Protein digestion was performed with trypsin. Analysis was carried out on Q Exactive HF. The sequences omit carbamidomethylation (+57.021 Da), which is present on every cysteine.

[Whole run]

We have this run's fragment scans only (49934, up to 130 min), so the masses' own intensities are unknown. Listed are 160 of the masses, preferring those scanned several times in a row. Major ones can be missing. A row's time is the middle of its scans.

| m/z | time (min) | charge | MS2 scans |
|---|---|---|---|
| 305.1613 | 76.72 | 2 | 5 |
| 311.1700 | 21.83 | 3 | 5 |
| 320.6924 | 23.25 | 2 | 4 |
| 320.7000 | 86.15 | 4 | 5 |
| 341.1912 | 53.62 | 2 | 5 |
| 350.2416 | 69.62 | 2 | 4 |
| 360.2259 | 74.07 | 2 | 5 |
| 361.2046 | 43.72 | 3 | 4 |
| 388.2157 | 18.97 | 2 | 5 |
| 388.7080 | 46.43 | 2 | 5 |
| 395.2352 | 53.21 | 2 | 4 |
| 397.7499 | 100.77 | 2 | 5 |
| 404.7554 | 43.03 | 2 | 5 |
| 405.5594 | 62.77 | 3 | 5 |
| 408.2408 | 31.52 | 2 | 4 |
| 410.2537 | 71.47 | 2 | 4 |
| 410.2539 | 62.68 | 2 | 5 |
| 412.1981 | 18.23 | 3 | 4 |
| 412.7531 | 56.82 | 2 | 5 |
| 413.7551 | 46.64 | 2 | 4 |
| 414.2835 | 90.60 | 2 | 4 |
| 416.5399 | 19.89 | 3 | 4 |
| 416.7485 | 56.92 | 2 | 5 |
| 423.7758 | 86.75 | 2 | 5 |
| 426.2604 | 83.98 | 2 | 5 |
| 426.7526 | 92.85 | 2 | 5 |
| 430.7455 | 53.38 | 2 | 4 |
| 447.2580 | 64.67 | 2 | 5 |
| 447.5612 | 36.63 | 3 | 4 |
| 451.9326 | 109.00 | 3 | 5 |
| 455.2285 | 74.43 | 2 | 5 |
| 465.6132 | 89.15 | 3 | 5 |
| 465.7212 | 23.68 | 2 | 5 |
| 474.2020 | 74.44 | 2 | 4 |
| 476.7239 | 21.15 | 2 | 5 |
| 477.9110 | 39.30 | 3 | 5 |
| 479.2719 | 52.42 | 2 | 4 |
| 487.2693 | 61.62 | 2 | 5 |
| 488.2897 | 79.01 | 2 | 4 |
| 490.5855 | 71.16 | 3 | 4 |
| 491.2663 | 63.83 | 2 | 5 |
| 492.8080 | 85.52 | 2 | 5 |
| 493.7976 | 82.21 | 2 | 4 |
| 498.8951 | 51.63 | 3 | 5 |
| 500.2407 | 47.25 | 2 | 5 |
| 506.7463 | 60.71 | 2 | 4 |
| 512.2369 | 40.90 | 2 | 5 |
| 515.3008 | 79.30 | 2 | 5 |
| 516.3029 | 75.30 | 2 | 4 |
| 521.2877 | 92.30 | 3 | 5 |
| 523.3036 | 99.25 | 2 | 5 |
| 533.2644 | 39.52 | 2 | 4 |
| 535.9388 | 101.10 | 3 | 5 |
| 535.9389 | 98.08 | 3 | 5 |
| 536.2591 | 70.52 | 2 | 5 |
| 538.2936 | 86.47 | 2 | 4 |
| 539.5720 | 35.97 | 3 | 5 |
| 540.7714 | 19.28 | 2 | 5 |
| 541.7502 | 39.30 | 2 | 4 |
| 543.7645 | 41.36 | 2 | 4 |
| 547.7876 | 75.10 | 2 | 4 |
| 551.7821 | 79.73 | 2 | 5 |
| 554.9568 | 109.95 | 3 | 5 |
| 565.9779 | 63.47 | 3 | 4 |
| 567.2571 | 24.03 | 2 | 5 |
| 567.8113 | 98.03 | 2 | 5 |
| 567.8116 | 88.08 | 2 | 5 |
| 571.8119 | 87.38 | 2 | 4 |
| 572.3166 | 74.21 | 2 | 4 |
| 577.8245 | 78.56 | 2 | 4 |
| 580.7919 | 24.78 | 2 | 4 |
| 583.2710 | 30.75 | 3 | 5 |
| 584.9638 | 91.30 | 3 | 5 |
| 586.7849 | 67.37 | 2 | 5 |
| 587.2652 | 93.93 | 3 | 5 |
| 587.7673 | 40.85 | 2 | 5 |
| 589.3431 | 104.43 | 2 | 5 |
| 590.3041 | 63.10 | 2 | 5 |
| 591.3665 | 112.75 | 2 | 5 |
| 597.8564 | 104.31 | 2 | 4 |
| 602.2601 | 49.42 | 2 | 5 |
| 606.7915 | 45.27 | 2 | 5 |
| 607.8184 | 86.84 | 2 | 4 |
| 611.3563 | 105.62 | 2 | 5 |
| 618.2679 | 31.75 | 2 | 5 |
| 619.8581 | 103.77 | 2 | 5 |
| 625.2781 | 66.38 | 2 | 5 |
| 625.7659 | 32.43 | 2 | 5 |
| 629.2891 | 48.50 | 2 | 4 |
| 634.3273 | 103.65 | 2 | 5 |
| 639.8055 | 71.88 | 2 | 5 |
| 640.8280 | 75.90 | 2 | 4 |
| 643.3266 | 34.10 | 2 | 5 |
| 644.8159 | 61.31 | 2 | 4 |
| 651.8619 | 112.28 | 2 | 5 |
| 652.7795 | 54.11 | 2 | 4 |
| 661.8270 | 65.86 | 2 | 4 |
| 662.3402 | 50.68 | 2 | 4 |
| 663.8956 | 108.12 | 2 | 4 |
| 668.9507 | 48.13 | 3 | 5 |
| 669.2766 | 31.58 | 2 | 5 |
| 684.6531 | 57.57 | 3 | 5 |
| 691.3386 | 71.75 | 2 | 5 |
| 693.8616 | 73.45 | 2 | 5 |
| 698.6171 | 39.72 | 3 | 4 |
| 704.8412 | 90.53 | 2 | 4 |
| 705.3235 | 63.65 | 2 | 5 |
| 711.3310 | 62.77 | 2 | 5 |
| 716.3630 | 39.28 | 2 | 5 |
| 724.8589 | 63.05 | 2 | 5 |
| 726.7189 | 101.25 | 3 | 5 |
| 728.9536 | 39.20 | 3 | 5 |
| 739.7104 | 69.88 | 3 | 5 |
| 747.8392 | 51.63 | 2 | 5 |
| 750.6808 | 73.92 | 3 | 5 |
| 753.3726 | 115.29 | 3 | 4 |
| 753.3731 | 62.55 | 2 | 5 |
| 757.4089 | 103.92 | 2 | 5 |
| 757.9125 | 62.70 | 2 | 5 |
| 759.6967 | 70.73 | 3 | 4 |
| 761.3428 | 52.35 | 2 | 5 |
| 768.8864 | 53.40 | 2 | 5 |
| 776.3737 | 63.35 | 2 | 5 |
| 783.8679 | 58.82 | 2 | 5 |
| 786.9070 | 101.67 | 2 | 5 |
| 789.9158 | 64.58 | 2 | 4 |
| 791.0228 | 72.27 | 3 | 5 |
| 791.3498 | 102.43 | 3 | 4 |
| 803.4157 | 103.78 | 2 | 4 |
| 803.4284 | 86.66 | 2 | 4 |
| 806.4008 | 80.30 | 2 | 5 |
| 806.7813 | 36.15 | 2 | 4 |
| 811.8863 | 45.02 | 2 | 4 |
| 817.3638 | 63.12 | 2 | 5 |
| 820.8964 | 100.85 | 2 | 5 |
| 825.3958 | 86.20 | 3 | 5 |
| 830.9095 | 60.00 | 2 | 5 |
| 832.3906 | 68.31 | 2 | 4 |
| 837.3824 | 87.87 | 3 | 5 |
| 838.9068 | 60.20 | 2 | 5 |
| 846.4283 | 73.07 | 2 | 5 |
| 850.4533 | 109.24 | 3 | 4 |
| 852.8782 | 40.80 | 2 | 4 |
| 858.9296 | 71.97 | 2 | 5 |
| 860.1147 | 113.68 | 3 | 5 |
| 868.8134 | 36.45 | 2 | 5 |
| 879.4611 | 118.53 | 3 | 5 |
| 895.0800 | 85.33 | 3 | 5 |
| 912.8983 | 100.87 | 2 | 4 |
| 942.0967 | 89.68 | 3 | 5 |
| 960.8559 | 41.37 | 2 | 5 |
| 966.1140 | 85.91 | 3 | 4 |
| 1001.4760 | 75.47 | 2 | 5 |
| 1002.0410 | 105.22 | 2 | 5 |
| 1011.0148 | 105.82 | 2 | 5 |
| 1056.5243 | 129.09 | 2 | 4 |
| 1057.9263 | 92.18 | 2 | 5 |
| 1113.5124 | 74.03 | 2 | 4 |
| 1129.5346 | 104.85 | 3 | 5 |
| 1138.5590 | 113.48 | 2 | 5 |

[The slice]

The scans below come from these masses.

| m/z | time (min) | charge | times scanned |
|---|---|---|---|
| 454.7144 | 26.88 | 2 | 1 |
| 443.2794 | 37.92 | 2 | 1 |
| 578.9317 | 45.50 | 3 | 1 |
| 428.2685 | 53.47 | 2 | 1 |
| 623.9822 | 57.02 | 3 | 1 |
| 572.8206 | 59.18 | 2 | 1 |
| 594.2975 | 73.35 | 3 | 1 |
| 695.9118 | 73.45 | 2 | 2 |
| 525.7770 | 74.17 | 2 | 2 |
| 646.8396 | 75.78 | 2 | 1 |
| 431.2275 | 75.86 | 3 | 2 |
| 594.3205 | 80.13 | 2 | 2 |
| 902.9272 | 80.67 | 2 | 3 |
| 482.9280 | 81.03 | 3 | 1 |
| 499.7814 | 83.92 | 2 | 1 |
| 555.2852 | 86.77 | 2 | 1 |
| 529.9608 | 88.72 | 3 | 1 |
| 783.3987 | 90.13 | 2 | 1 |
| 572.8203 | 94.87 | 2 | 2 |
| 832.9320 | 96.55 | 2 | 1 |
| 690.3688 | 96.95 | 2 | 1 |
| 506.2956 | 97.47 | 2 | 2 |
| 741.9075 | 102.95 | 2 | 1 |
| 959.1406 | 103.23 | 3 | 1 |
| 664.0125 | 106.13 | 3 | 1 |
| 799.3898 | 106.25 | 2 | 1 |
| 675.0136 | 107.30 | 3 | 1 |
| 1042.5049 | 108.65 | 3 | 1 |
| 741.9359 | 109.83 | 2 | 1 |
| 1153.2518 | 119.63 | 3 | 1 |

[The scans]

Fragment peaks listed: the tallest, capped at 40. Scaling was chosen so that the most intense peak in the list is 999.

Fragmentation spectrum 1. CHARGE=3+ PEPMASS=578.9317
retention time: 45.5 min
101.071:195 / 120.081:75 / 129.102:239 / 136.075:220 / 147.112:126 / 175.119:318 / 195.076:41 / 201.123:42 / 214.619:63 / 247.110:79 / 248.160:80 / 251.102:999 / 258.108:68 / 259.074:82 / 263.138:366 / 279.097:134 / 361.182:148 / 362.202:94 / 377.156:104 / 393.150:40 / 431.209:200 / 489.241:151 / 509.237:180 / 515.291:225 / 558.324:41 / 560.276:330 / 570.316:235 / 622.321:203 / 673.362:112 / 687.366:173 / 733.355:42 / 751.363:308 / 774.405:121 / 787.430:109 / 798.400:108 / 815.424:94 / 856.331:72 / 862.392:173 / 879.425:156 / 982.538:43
Matched peaks:
175.119,y1
361.182,y3
489.241,y4
560.276,y5
673.362,y6
774.405,y7
259.074,b2-18
393.150,b6-18^2+
856.331,b7-18
101.071,Q immonium
Best hit: EM(+15.99)LEHM(+15.99)ASTLAQGER
Certainty: highly likely
Close rivals: none

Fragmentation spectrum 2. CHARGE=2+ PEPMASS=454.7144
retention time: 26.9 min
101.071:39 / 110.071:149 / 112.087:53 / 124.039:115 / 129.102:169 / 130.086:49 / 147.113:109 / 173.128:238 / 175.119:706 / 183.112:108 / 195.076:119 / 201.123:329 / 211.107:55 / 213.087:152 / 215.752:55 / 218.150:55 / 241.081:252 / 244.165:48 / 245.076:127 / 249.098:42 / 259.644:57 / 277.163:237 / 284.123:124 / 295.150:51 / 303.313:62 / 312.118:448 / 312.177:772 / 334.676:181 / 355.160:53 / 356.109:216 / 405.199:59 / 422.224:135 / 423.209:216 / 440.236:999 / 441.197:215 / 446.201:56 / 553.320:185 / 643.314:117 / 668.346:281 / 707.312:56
Matched peaks:
175.119,y1
312.177,y2
440.236,y3
553.320,y4
277.163,y4^2+
668.346,y5
334.676,y5^2+
241.081,b2
356.109,b3
295.150,y2-17
422.224,y3-18
423.209,y3-17
213.087,a2
446.201,precursor-17^2+
245.076,internal-ED
101.071,Q immonium
110.071,H immonium
112.087,R-17 immonium
Best hit: (-17.03)-QEDIQHR
Certainty: almost certain
Close rivals: none

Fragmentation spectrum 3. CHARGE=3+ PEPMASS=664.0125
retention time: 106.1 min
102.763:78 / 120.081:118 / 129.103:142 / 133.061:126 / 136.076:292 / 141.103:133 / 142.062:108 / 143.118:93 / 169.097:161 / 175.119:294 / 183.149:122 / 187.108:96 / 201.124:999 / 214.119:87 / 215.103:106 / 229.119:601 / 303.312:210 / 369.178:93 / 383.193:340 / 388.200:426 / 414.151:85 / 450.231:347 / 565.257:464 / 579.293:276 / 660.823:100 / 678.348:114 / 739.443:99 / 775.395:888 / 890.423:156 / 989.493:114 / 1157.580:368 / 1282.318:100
Matched peaks:
175.119,y1
450.231,y4
565.257,y5
678.348,y6
775.395,y7
388.200,y7^2+
890.423,y8
989.493,y9
1157.580,y11
579.293,y11^2+
660.823,y12^2+
229.119,b2
369.178,b4-18
201.124,a2
141.103,internal-PA-28
169.097,internal-PA
187.108,internal-VD-28
215.103,internal-VD
383.193,internal-PAVD
136.076,Y immonium
Best hit: DIASLGIYPAVDPLDSTSR
Certainty: almost certain
Close rivals: none

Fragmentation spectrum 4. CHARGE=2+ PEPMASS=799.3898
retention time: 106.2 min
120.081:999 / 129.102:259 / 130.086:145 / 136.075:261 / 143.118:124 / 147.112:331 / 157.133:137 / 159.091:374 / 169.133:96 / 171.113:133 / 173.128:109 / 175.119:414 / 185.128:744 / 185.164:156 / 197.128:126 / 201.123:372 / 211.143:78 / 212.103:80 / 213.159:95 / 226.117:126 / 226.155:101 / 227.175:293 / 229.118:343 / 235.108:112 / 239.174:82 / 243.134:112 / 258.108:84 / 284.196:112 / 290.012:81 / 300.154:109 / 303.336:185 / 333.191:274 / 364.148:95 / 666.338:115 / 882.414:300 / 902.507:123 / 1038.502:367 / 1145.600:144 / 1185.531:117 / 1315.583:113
Matched peaks:
147.112,y1
333.191,y2
666.338,y4
882.414,y6
1038.502,y8
1185.531,y9
185.128,b2
284.196,b3
129.102,y1-18
130.086,y1-17
157.133,a2
143.118,internal-AV-28
171.113,internal-AV
173.128,internal-VT-28
201.123,internal-VT
229.118,internal-VE
300.154,internal-AVE
364.148,internal-TDF
120.081,F immonium
159.091,W immonium
Best hit: IAVEM(+15.99)GVTDFWWK
Certainty: almost certain
Close rivals: none

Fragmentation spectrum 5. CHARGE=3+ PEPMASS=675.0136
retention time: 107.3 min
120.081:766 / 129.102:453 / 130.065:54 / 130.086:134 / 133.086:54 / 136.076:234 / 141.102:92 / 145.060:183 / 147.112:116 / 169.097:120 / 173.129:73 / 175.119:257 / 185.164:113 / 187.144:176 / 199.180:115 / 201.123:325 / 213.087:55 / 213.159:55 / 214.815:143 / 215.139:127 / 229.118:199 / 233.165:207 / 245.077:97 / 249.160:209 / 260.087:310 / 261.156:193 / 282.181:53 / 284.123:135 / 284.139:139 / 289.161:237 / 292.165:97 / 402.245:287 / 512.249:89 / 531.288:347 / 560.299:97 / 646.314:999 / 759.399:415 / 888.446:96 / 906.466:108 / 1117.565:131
Matched peaks:
175.119,y1
289.161,y3
402.245,y4
531.288,y5
646.314,y6
759.399,y7
906.466,y8
1117.565,b9
249.160,a2
201.123,internal-LD-28
229.118,internal-LD
245.077,internal-DE
284.139,internal-PW
292.165,internal-YK
512.249,internal-PWLD
120.081,F immonium
136.076,Y immonium
Best hit: IYKPWLDSNFIDELGGR
Certainty: highly likely
Close rivals: none

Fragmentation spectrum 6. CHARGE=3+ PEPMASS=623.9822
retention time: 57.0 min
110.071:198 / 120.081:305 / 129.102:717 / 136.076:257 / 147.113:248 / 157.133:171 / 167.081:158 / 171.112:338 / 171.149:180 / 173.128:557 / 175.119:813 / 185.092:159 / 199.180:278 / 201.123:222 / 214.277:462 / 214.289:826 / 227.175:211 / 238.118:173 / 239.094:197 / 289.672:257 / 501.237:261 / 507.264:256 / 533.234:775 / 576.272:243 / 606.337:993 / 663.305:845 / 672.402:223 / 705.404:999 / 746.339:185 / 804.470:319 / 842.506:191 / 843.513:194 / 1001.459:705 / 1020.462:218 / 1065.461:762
Matched peaks:
175.119,y1
576.272,y5
663.305,y6
1065.461,y10
533.234,y10^2+
507.264,b5
606.337,b6
705.404,b7
804.470,b8
501.237,y4-18
746.339,y7-64
1001.459,y10-64
167.081,internal-PS-18
185.092,internal-PS
110.071,H immonium
Best hit: AGHQLVVVPSAM(+15.99)SGETNR isolated at M+1
Certainty: highly likely
Close rivals: none

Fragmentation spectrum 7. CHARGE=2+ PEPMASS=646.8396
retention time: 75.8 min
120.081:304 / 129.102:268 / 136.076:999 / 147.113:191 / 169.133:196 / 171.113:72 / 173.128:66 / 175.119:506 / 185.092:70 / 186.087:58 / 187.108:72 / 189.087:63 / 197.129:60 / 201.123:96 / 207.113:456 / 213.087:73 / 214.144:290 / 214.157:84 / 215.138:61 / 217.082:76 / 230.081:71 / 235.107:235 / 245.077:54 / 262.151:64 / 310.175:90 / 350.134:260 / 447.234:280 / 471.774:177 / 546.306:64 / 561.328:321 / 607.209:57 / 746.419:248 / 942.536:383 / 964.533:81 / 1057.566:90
Matched peaks:
147.113,y1
310.175,y2
447.234,y3
546.306,y4
746.419,y6
942.536,y8
471.774,y8^2+
1057.566,y9
235.107,b2
350.134,b3
129.102,y1-18
207.113,a2
169.133,internal-PV-28
173.128,internal-SL-28
185.092,internal-DP-28
187.108,internal-VS
197.129,internal-PV
201.123,internal-SL
213.087,internal-DP
136.076,Y immonium
Best hit: YADPVSLVHYK isolated at M+1
Certainty: almost certain
Close rivals: none

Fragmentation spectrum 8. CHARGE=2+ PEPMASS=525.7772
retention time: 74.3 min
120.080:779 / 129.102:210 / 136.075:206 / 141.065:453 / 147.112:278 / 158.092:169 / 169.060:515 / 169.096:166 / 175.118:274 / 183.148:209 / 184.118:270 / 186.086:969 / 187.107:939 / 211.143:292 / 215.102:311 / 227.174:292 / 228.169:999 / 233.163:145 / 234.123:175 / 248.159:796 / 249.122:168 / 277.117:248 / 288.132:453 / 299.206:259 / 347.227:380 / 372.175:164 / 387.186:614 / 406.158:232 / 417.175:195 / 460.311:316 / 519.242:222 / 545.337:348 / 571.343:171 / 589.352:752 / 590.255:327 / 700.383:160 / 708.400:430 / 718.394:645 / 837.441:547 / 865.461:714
Matched peaks:
147.112,y1
248.159,y2
347.227,y3
460.311,y4
589.352,y5
718.394,y6
865.461,y7
186.086,b2
129.102,y1-18
571.343,y5-18
700.383,y6-18
169.060,b2-17
158.092,a2
249.122,internal-FE-28
277.117,internal-FE
372.175,internal-EEL
406.158,internal-FEE
519.242,internal-FEEL
120.080,F immonium
Best hit: ANFEELVTK
Certainty: almost certain
Close rivals: none

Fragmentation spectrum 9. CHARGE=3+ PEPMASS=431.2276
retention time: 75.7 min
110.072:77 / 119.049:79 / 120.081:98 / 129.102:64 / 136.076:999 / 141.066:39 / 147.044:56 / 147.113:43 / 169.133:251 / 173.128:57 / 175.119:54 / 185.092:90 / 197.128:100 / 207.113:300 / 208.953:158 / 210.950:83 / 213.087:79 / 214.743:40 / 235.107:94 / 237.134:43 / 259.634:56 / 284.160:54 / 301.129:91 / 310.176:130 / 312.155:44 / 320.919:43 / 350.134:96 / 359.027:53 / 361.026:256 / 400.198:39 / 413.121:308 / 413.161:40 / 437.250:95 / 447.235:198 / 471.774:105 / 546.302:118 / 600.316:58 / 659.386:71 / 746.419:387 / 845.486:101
Matched peaks:
147.113,y1
310.176,y2
447.235,y3
546.302,y4
659.386,y5
746.419,y6
845.486,y7
471.774,y8^2+
235.107,b2
350.134,b3
129.102,y1-18
207.113,a2
169.133,internal-PV-28
185.092,internal-DP-28
197.128,internal-PV
213.087,internal-DP
237.134,internal-VH
284.160,internal-PVS
301.129,internal-HY
312.155,internal-DPV
400.198,internal-VHY
437.250,internal-SLVH
110.072,H immonium
136.076,Y immonium
Best hit: YADPVSLVHYK
Certainty: almost certain
Close rivals: none

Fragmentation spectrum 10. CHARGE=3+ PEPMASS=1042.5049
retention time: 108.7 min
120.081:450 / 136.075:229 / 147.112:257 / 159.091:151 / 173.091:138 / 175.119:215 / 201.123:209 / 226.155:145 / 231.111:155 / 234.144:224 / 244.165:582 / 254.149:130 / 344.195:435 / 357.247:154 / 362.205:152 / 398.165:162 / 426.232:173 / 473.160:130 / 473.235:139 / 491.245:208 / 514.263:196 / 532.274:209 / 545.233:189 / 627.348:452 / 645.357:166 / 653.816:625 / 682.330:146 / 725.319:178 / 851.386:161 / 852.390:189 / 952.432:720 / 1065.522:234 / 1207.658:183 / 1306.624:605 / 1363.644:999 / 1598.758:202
Matched peaks:
147.112,y1
234.144,y2
491.245,y4
851.386,y7
952.432,y8
1065.522,y9
1306.624,y12
653.816,y12^2+
1363.644,y13
682.330,y13^2+
362.205,b3
173.091,y3-17^2+
473.235,y4-18
852.390,y16-17^2+
231.111,b2-18
344.195,b3-18
532.274,b5-18
645.357,b6-18
201.123,internal-LS
398.165,internal-PAND
545.233,internal-PANDF
120.081,F immonium
Best hit: FTLSTLPANDFPTVEEGPGSLTCSLEQSK
Certainty: highly likely
Close rivals: none

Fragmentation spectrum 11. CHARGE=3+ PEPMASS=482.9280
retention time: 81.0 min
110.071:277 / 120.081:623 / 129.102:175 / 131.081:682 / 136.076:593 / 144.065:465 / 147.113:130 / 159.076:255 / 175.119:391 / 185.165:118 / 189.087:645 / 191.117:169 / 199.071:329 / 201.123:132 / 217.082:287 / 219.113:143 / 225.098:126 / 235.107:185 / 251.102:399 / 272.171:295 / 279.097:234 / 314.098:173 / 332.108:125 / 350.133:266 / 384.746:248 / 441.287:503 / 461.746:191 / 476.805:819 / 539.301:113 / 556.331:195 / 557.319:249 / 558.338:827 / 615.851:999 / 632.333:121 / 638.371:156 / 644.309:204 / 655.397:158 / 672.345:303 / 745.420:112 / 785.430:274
Matched peaks:
175.119,y1
272.171,y2
556.331,y5
655.397,y6
384.746,y7^2+
441.287,y8^2+
476.805,y9^2+
558.338,y10^2+
615.851,y11^2+
217.082,b2
332.108,b3
539.301,y5-17
638.371,y6-17
199.071,b2-18
314.098,b3-18
189.087,a2
235.107,internal-YA
251.102,internal-DY-28
279.097,internal-DY
350.133,internal-DYA
136.076,Y immonium
Best hit: DTDYALLVGARPR
Certainty: almost certain
Close rivals: none

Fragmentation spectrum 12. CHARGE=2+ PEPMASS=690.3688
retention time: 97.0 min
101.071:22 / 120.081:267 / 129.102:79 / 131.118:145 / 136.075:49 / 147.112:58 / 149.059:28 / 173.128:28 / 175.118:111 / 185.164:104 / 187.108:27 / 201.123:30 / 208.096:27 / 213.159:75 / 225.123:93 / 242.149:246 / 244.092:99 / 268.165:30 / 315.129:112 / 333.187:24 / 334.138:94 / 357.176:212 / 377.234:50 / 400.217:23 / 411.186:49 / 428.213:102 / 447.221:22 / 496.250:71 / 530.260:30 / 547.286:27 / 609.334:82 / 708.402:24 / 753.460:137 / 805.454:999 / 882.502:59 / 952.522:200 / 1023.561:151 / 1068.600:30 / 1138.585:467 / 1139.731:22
Matched peaks:
175.118,y1
333.187,y3
496.250,y4
609.334,y5
708.402,y6
805.454,y7
952.522,y8
1023.561,y9
1138.585,y10
242.149,b2
357.176,b3
428.213,b4
225.123,b2-17
411.186,b4-17
400.217,a4
185.164,internal-VL-28
213.159,internal-VL
244.092,internal-QD
315.129,internal-QDA
334.138,internal-DAF
101.071,Q immonium
120.081,F immonium
136.075,Y immonium
Best hit: LQDAFPVLYTGR
Certainty: almost certain
Close rivals: none

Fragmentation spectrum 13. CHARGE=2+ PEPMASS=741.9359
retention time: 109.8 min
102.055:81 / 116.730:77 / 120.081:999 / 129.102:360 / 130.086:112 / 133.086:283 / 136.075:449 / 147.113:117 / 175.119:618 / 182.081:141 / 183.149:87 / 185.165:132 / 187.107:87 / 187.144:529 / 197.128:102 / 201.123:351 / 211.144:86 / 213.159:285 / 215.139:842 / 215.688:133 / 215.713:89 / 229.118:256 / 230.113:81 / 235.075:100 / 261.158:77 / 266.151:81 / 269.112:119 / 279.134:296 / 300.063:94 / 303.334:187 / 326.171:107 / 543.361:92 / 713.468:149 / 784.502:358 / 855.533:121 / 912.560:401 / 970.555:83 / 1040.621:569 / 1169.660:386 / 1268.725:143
Matched peaks:
175.119,y1
543.361,y5
713.468,y7
784.502,y8
855.533,y9
912.560,y10
1040.621,y12
1169.660,y13
1268.725,y14
215.139,b2
197.128,b2-18
187.144,a2
185.165,internal-LV-28
201.123,internal-VE-28
213.159,internal-LV
229.118,internal-VE
102.055,E immonium
Best hit: TLVEGAGAAGLAALLR
Certainty: almost certain
Close rivals: none

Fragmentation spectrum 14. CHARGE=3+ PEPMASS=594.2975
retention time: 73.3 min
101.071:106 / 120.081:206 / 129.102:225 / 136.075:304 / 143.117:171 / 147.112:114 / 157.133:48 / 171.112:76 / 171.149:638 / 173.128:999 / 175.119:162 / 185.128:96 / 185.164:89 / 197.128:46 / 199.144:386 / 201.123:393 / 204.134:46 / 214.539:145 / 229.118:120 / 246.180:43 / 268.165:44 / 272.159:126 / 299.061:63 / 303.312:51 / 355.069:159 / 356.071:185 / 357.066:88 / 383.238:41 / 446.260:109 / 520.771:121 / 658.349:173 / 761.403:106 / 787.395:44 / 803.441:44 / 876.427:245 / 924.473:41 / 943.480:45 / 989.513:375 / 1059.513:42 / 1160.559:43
Matched peaks:
147.112,y1
246.180,y2
383.238,y3
1059.513,y9
1160.559,y10
201.123,b2
272.159,b3
129.102,y1-18
924.473,y8-64
173.128,a2
136.075,Y immonium
Best hit: TVAVYSTADTELM(+15.99)HVK
Certainty: highly likely
Close rivals: none

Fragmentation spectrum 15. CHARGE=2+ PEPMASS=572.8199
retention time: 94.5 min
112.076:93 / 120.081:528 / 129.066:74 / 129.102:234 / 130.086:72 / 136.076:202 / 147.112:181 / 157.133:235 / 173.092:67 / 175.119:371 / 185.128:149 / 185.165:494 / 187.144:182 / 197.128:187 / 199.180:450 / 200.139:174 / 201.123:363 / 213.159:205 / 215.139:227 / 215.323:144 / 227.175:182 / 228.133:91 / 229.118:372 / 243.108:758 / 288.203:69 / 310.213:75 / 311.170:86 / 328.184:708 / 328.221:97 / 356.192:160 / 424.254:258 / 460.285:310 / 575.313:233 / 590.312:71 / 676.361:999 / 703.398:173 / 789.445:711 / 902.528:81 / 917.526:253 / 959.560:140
Matched peaks:
175.119,y1
460.285,y4
575.313,y5
676.361,y6
789.445,y7
902.528,y8
129.066,b2
243.108,b3
356.192,b4
Best hit: AGNLLTDLTAR
Certainty: almost certain
Close rivals: none
Likely also present: LITLISDAVAK, 2+, precursor 572.35. Ions: y1 147.112, b2 227.175, b3 328.221, y6 590.312, y7 703.398, y9 917.526

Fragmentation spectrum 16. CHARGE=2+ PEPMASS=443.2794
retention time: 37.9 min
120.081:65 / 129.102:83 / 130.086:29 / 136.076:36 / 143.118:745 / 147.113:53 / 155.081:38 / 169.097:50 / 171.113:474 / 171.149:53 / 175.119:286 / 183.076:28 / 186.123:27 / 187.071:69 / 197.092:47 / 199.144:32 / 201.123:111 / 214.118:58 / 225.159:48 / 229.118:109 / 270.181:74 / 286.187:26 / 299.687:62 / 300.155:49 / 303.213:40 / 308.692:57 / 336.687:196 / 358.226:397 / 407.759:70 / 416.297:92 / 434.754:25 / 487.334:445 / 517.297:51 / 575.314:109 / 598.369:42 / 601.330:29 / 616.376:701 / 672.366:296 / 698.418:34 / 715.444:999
Matched peaks:
175.119,y1
303.213,y2
416.297,y3
487.334,y4
616.376,y5
308.692,y5^2+
715.444,y6
358.226,y6^2+
407.759,y7^2+
171.113,b2
270.181,b3
286.187,y2-17
598.369,y5-18
299.687,y5-18^2+
698.418,y6-17
143.118,a2
171.149,internal-VV-28
199.144,internal-VV
201.123,internal-VE-28
229.118,internal-VE
300.155,internal-VEA
Best hit: AVVEALKR
Certainty: almost certain
Close rivals: none

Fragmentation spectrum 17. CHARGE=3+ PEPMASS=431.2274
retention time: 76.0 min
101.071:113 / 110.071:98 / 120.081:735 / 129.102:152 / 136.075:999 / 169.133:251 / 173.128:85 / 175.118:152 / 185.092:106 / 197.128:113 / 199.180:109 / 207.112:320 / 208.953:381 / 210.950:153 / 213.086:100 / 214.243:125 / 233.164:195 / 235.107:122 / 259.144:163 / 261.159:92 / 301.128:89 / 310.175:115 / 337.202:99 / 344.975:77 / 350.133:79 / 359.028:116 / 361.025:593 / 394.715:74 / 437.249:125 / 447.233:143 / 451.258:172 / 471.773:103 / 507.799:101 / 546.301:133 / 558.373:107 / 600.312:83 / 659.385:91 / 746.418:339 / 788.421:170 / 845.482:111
The same precursor as scan 9 and at about the same time. The peaks in common include scan 9's b3, y2, y3, y4, y5, y6, y7 and y8^2+.
Matched peaks:
310.175,y2
447.233,y3
546.301,y4
659.385,y5
746.418,y6
845.482,y7
471.773,y8^2+
235.107,b2
350.133,b3
129.102,y1-18
207.112,a2
437.249,internal-SLVH
110.071,H immonium
136.075,Y immonium
Best hit: YADPVSLVHYK
Certainty: almost certain
Close rivals: none

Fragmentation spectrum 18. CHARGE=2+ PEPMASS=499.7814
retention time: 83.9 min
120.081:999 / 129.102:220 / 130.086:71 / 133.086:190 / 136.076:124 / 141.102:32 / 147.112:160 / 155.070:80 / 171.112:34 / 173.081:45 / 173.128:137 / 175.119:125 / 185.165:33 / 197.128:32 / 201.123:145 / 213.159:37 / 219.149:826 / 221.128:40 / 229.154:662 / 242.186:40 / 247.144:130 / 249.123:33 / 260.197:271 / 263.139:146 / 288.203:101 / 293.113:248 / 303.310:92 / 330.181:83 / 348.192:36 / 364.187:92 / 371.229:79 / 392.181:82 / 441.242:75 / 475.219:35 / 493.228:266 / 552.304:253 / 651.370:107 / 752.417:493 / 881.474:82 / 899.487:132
Matched peaks:
147.112,y1
260.197,y2
552.304,y4
651.370,y5
752.417,y6
899.487,y7
247.144,b2
348.192,b3
129.102,y1-18
130.086,y1-17
242.186,y2-18
371.229,y3-18
881.474,y7-18
441.242,y7-18^2+
330.181,b3-18
219.149,a2
173.128,internal-TV-28
201.123,internal-TV
221.128,internal-FT-28
249.123,internal-FT
263.139,internal-VY
293.113,internal-YE
364.187,internal-TVY
392.181,internal-VYE
493.228,internal-TVYE
120.081,F immonium
136.076,Y immonium
Best hit: VFTVYEIK
Certainty: almost certain
Close rivals: none

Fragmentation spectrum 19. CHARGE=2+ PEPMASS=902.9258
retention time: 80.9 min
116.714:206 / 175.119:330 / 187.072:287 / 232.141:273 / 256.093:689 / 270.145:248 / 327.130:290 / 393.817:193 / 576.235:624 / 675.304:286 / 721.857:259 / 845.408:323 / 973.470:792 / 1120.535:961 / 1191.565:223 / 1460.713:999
Matched peaks:
175.119,y1
232.141,y2
576.235,y6
675.304,y7
845.408,y9
973.470,y11
1120.535,y12
1191.565,y13
1460.713,y16
187.072,b2
721.857,y16-18^2+
256.093,b3-18
327.130,b4-18
270.145,internal-PAT
Best hit: GESAPATAFGAAVVGGDN(+0.98)GR
Certainty: almost certain
Close rivals: none

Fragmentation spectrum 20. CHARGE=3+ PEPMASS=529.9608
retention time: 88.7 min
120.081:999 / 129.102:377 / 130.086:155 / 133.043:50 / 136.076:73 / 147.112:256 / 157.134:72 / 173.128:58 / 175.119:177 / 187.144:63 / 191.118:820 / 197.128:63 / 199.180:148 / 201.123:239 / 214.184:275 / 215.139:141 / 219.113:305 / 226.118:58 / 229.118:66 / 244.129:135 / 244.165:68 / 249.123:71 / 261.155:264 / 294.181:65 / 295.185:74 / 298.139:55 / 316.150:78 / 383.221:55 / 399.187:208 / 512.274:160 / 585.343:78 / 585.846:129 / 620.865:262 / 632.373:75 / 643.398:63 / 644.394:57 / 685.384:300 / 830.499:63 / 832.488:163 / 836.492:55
Matched peaks:
147.112,y1
261.155,y2
585.343,y10^2+
620.865,y11^2+
685.384,y12^2+
219.113,b2
129.102,y1-18
130.086,y1-17
244.129,y2-17
191.118,a2
120.081,F immonium
133.043,C(cam) immonium
Best hit: AFEAGLRPIVCINK
Certainty: highly likely
Close rivals: none

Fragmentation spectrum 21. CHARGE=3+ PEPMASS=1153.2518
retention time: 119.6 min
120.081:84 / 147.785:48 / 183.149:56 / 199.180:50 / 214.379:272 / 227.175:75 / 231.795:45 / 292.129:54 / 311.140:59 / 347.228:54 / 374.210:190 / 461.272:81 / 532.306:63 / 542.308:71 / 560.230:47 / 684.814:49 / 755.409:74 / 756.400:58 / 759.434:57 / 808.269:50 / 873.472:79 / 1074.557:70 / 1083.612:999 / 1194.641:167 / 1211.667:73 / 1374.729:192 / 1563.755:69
Matched peaks:
347.228,y3
461.272,y4
532.306,y5
759.434,y7
873.472,y8
1083.612,y10
542.308,y10^2+
1211.667,y11
1374.729,y12
227.175,b2
374.210,b3
755.409,b7
1074.557,b10
1194.641,y11-17
199.180,a2
292.129,internal-YQ
311.140,internal-FY
120.081,F immonium
Best hit: LIM(+15.99)PGNITFATNSDAISSSFYQPLNNLANSLK
Certainty: highly likely
Close rivals: none

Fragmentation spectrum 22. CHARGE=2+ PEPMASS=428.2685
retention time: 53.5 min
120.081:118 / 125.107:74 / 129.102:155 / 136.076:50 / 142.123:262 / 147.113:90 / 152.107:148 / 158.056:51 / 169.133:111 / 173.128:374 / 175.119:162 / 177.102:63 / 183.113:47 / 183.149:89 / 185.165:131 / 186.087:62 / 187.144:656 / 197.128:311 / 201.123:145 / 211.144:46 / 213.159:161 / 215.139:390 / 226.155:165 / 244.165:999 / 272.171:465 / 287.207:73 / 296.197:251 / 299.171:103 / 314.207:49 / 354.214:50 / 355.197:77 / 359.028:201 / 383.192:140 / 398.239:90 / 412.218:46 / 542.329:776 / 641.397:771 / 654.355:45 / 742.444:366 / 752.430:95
Matched peaks: no ion series assigned
Best hit: no reliable match

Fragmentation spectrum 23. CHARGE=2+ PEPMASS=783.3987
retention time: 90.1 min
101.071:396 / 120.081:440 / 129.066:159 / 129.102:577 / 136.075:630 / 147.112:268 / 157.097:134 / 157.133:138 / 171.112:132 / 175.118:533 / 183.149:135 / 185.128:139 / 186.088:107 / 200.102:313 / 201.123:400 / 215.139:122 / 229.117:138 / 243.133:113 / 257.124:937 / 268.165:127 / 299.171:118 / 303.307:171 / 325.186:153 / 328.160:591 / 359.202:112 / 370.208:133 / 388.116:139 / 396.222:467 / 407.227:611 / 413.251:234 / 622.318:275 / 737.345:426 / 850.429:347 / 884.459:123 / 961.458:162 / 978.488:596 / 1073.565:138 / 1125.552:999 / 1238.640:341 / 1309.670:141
Matched peaks:
147.112,y1
407.227,y3
622.318,y5
737.345,y6
850.429,y7
978.488,y8
1125.552,y9
1238.640,y10
1309.670,y11
129.066,b2
257.124,b3
328.160,b4
129.102,y1-18
961.458,y8-17
101.071,a2
157.133,internal-AL-28
185.128,internal-AL
186.088,internal-GQ
200.102,internal-QA
201.123,internal-ID-28
229.117,internal-ID
370.208,internal-GQAL
120.081,F immonium
136.075,Y immonium
Best hit: AGQALFQIDNTPYK
Certainty: almost certain
Close rivals: none

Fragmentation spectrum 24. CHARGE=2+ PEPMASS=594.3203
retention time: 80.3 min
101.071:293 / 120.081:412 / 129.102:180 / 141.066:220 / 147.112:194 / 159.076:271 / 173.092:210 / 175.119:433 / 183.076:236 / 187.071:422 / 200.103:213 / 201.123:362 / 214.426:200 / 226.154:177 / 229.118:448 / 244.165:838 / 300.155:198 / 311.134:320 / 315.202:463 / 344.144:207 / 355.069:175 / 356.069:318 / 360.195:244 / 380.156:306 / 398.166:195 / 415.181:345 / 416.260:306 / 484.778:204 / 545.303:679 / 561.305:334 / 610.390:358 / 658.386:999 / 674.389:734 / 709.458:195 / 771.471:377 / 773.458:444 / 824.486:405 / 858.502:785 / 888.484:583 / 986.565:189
Matched peaks:
147.112,y1
244.165,y2
315.202,y3
561.305,y5
674.389,y6
773.458,y7
888.484,y8
187.071,b2
300.155,b3
415.181,b4
129.102,y1-18
226.154,y2-18
610.390,y6-64
709.458,y7-64
824.486,y8-64
159.076,a2
344.144,internal-DLD
360.195,internal-VIM(+15.99)
Best hit: ADLDVIM(+15.99)VAPK
Certainty: almost certain
Close rivals: none

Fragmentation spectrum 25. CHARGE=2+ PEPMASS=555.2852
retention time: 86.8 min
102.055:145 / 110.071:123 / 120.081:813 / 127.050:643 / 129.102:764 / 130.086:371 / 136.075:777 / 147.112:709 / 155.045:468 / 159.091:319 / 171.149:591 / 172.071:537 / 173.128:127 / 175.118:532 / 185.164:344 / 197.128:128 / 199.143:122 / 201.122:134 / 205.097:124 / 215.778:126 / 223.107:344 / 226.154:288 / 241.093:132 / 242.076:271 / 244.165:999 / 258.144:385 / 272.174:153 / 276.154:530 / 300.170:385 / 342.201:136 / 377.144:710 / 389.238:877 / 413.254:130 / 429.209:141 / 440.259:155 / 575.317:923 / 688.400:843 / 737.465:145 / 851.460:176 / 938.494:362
Matched peaks:
147.112,y1
276.154,y2
389.238,y3
575.317,y4
688.400,y5
851.460,y6
938.494,y7
172.071,b2
129.102,y1-18
130.086,y1-17
258.144,y2-18
155.045,b2-17
241.093,b3-18
242.076,b3-17
272.174,internal-LW-28
300.170,internal-LW
413.254,internal-LWL
429.209,internal-WLE
102.055,E immonium
136.075,Y immonium
159.091,W immonium
Best hit: GNSYLWLEK
Certainty: almost certain
Close rivals: none

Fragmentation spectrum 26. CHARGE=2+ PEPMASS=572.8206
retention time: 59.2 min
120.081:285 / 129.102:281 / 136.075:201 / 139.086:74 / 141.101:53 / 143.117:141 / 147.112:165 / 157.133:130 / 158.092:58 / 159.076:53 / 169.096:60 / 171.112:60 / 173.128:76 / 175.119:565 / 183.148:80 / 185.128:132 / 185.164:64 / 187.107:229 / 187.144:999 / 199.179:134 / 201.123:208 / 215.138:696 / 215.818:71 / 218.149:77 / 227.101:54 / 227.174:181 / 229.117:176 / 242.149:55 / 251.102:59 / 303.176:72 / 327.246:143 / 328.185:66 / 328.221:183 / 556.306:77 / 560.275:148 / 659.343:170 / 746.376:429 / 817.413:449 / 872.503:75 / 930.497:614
Matched peaks:
175.119,y1
303.176,y2
560.275,y4
659.343,y5
746.376,y6
817.413,y7
930.497,y8
215.138,b2
328.221,b3
158.092,y1-17
187.144,a2
157.133,internal-LA-28
159.076,internal-AS
169.096,internal-SV-18
185.128,internal-LA
187.107,internal-SV
199.179,internal-LL-28
227.174,internal-LL
Best hit: TLLASVQEQR
Certainty: almost certain
Close rivals: none

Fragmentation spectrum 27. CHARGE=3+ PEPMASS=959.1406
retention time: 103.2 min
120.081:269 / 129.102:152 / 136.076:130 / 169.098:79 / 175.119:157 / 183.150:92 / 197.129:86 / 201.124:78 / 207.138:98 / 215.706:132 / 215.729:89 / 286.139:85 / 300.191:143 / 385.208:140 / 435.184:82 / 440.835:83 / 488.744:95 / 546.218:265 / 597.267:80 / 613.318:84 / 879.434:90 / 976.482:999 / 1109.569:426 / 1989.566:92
Matched peaks:
175.119,y1
879.434,y8
976.482,y9
488.744,y9^2+
286.139,b3
385.208,b4
613.318,b6
201.124,a2
136.076,Y immonium
Best hit: DLGVDLIDVSSGGTAANAEIPTGPGYQTR isolated at M+1
Certainty: about even
Close rivals: DLGVDLIDVSSGGTAAN(+0.98)AEIPTGPGYQTR (less likely)

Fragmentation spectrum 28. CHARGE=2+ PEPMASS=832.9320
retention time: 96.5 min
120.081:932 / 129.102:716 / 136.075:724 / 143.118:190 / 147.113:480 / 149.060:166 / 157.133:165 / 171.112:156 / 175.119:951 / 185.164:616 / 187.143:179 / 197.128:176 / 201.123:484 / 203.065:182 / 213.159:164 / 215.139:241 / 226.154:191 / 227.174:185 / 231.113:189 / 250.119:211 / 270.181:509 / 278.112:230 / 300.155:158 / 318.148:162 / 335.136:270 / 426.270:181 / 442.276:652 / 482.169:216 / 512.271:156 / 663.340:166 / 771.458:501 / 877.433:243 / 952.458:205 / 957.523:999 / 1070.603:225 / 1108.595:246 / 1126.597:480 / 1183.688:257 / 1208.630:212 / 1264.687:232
Matched peaks:
147.113,y1
771.458,y7
957.523,y9
1070.603,y10
1183.688,y11
278.112,b2
335.136,b3
482.169,b4
129.102,y1-18
250.119,a2
300.155,internal-IGE
318.148,internal-GM(+15.99)L
512.271,internal-PTAEL
136.075,Y immonium
Best hit: NYGM(+15.99)LIGEPTAELIK
Certainty: almost certain
Close rivals: none

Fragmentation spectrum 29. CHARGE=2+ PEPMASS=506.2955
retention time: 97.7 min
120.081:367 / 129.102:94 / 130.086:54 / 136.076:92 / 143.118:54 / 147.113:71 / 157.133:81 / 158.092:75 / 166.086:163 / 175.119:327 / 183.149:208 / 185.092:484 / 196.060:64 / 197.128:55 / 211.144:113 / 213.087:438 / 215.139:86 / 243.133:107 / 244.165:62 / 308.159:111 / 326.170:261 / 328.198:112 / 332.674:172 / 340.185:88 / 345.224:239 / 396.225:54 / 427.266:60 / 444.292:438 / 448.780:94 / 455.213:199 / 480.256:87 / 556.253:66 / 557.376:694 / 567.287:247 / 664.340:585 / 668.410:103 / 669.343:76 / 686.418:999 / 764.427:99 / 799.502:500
Matched peaks:
175.119,y1
345.224,y3
444.292,y4
557.376,y5
686.418,y6
799.502,y7
448.780,y8^2+
213.087,b2
326.170,b3
455.213,b4
158.092,y1-17
328.198,y3-17
427.266,y4-17
668.410,y6-18
308.159,b3-18
185.092,a2
183.149,internal-PL-28
211.144,internal-PL
215.139,internal-LE-28
243.133,internal-LE
340.185,internal-PLE
Best hit: DPLEIVGLR
Certainty: almost certain
Close rivals: none

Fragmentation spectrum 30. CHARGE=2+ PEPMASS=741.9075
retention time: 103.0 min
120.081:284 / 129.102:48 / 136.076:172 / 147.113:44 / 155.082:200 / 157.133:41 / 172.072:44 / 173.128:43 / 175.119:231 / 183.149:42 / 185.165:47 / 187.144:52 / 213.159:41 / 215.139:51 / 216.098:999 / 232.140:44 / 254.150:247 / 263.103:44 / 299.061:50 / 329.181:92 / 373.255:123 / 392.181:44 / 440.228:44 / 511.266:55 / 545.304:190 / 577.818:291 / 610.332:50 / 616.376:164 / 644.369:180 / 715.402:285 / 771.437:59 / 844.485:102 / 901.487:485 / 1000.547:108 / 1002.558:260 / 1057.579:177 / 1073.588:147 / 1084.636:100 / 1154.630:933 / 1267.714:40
Matched peaks:
175.119,y1
373.255,y3
545.304,y5
644.369,y6
715.402,y7
901.487,y8
1000.547,y9
1057.579,y10
1154.630,y11
577.818,y11^2+
1267.714,y12
216.098,b2
329.181,b3
155.082,internal-PG
254.150,internal-PGV
440.228,internal-PGVW
511.266,internal-PGVWA
610.332,internal-PGVWAV
Best hit: TNLPGVWAVGDVVR
Certainty: almost certain
Close rivals: none

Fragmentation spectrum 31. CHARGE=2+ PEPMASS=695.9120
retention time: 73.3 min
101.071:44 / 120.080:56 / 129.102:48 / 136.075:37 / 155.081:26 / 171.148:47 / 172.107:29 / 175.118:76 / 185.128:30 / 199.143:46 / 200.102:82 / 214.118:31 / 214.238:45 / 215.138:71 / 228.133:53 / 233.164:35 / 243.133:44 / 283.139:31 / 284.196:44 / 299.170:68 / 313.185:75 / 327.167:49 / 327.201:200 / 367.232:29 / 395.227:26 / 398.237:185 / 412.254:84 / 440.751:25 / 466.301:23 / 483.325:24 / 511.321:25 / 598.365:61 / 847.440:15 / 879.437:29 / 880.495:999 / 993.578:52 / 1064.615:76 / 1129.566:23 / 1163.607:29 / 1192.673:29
Matched peaks:
175.118,y1
598.365,y6
880.495,y9
440.751,y9^2+
993.578,y10
1064.615,y11
1192.673,y12
199.143,b2
327.201,b3
398.237,b4
511.321,b5
171.148,a2
483.325,a5
155.081,internal-PG
172.107,internal-QA-28
185.128,internal-AL
200.102,internal-QA
214.118,internal-AAA
228.133,internal-VQ
283.139,internal-PGQ
299.170,internal-VQA
313.185,internal-QAL
412.254,internal-VQAL
101.071,Q immonium
Best hit: VVQALPGQPLAAAR
Certainty: highly likely
Close rivals: none

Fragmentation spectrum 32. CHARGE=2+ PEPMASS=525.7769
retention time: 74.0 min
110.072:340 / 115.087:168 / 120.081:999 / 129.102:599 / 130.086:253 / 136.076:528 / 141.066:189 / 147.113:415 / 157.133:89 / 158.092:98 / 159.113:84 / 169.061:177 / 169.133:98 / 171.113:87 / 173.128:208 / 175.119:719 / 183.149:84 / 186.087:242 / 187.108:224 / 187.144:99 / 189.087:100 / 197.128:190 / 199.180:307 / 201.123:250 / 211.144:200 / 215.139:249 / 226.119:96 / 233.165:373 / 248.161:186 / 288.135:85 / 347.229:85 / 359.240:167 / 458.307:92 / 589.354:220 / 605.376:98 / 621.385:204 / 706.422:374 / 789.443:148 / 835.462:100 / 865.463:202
The same precursor as scan 8 and at about the same time. Recurring here: scan 8's b2, y1, y2, y3, y5 and y7.
Matched peaks:
147.113,y1
248.161,y2
347.229,y3
589.354,y5
865.463,y7
186.087,b2
129.102,y1-18
130.086,y1-17
169.061,b2-17
158.092,a2
120.081,F immonium
Best hit: ANFEELVTK
Certainty: almost certain
Close rivals: none

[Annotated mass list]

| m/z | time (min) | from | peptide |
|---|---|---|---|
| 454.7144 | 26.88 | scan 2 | (-17.03)-QEDIQHR |
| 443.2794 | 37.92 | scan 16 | AVVEALKR |
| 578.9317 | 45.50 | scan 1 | EM(+15.99)LEHM(+15.99)ASTLAQGER |
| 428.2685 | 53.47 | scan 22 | unlabelled |
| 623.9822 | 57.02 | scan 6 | AGHQLVVVPSAM(+15.99)SGETNR isolated at M+1 |
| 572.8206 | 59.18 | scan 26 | TLLASVQEQR |
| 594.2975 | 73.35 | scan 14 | TVAVYSTADTELM(+15.99)HVK |
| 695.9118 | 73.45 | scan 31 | VVQALPGQPLAAAR |
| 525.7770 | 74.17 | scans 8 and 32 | ANFEELVTK |
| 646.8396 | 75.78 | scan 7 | YADPVSLVHYK isolated at M+1 |
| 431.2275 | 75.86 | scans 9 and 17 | YADPVSLVHYK |
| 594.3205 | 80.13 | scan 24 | ADLDVIM(+15.99)VAPK |
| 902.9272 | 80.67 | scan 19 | GESAPATAFGAAVVGGDN(+0.98)GR |
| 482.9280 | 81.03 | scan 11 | DTDYALLVGARPR |
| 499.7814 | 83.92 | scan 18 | VFTVYEIK |
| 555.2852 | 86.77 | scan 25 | GNSYLWLEK |
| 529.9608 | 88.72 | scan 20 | AFEAGLRPIVCINK |
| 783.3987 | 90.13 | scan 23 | AGQALFQIDNTPYK |
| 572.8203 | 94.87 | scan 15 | AGNLLTDLTAR |
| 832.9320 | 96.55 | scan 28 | NYGM(+15.99)LIGEPTAELIK |
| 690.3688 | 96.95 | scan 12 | LQDAFPVLYTGR |
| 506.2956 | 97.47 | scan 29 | DPLEIVGLR |
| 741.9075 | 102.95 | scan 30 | TNLPGVWAVGDVVR |
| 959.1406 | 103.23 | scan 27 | DLGVDLIDVSSGGTAANAEIPTGPGYQTR isolated at M+1 (uncertain) |
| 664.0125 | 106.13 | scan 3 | DIASLGIYPAVDPLDSTSR |
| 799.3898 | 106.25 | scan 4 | IAVEM(+15.99)GVTDFWWK |
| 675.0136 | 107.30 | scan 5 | IYKPWLDSNFIDELGGR |
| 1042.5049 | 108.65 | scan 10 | FTLSTLPANDFPTVEEGPGSLTCSLEQSK |
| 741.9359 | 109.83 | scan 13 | TLVEGAGAAGLAALLR |
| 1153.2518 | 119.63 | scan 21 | LIM(+15.99)PGNITFATNSDAISSSFYQPLNNLANSLK |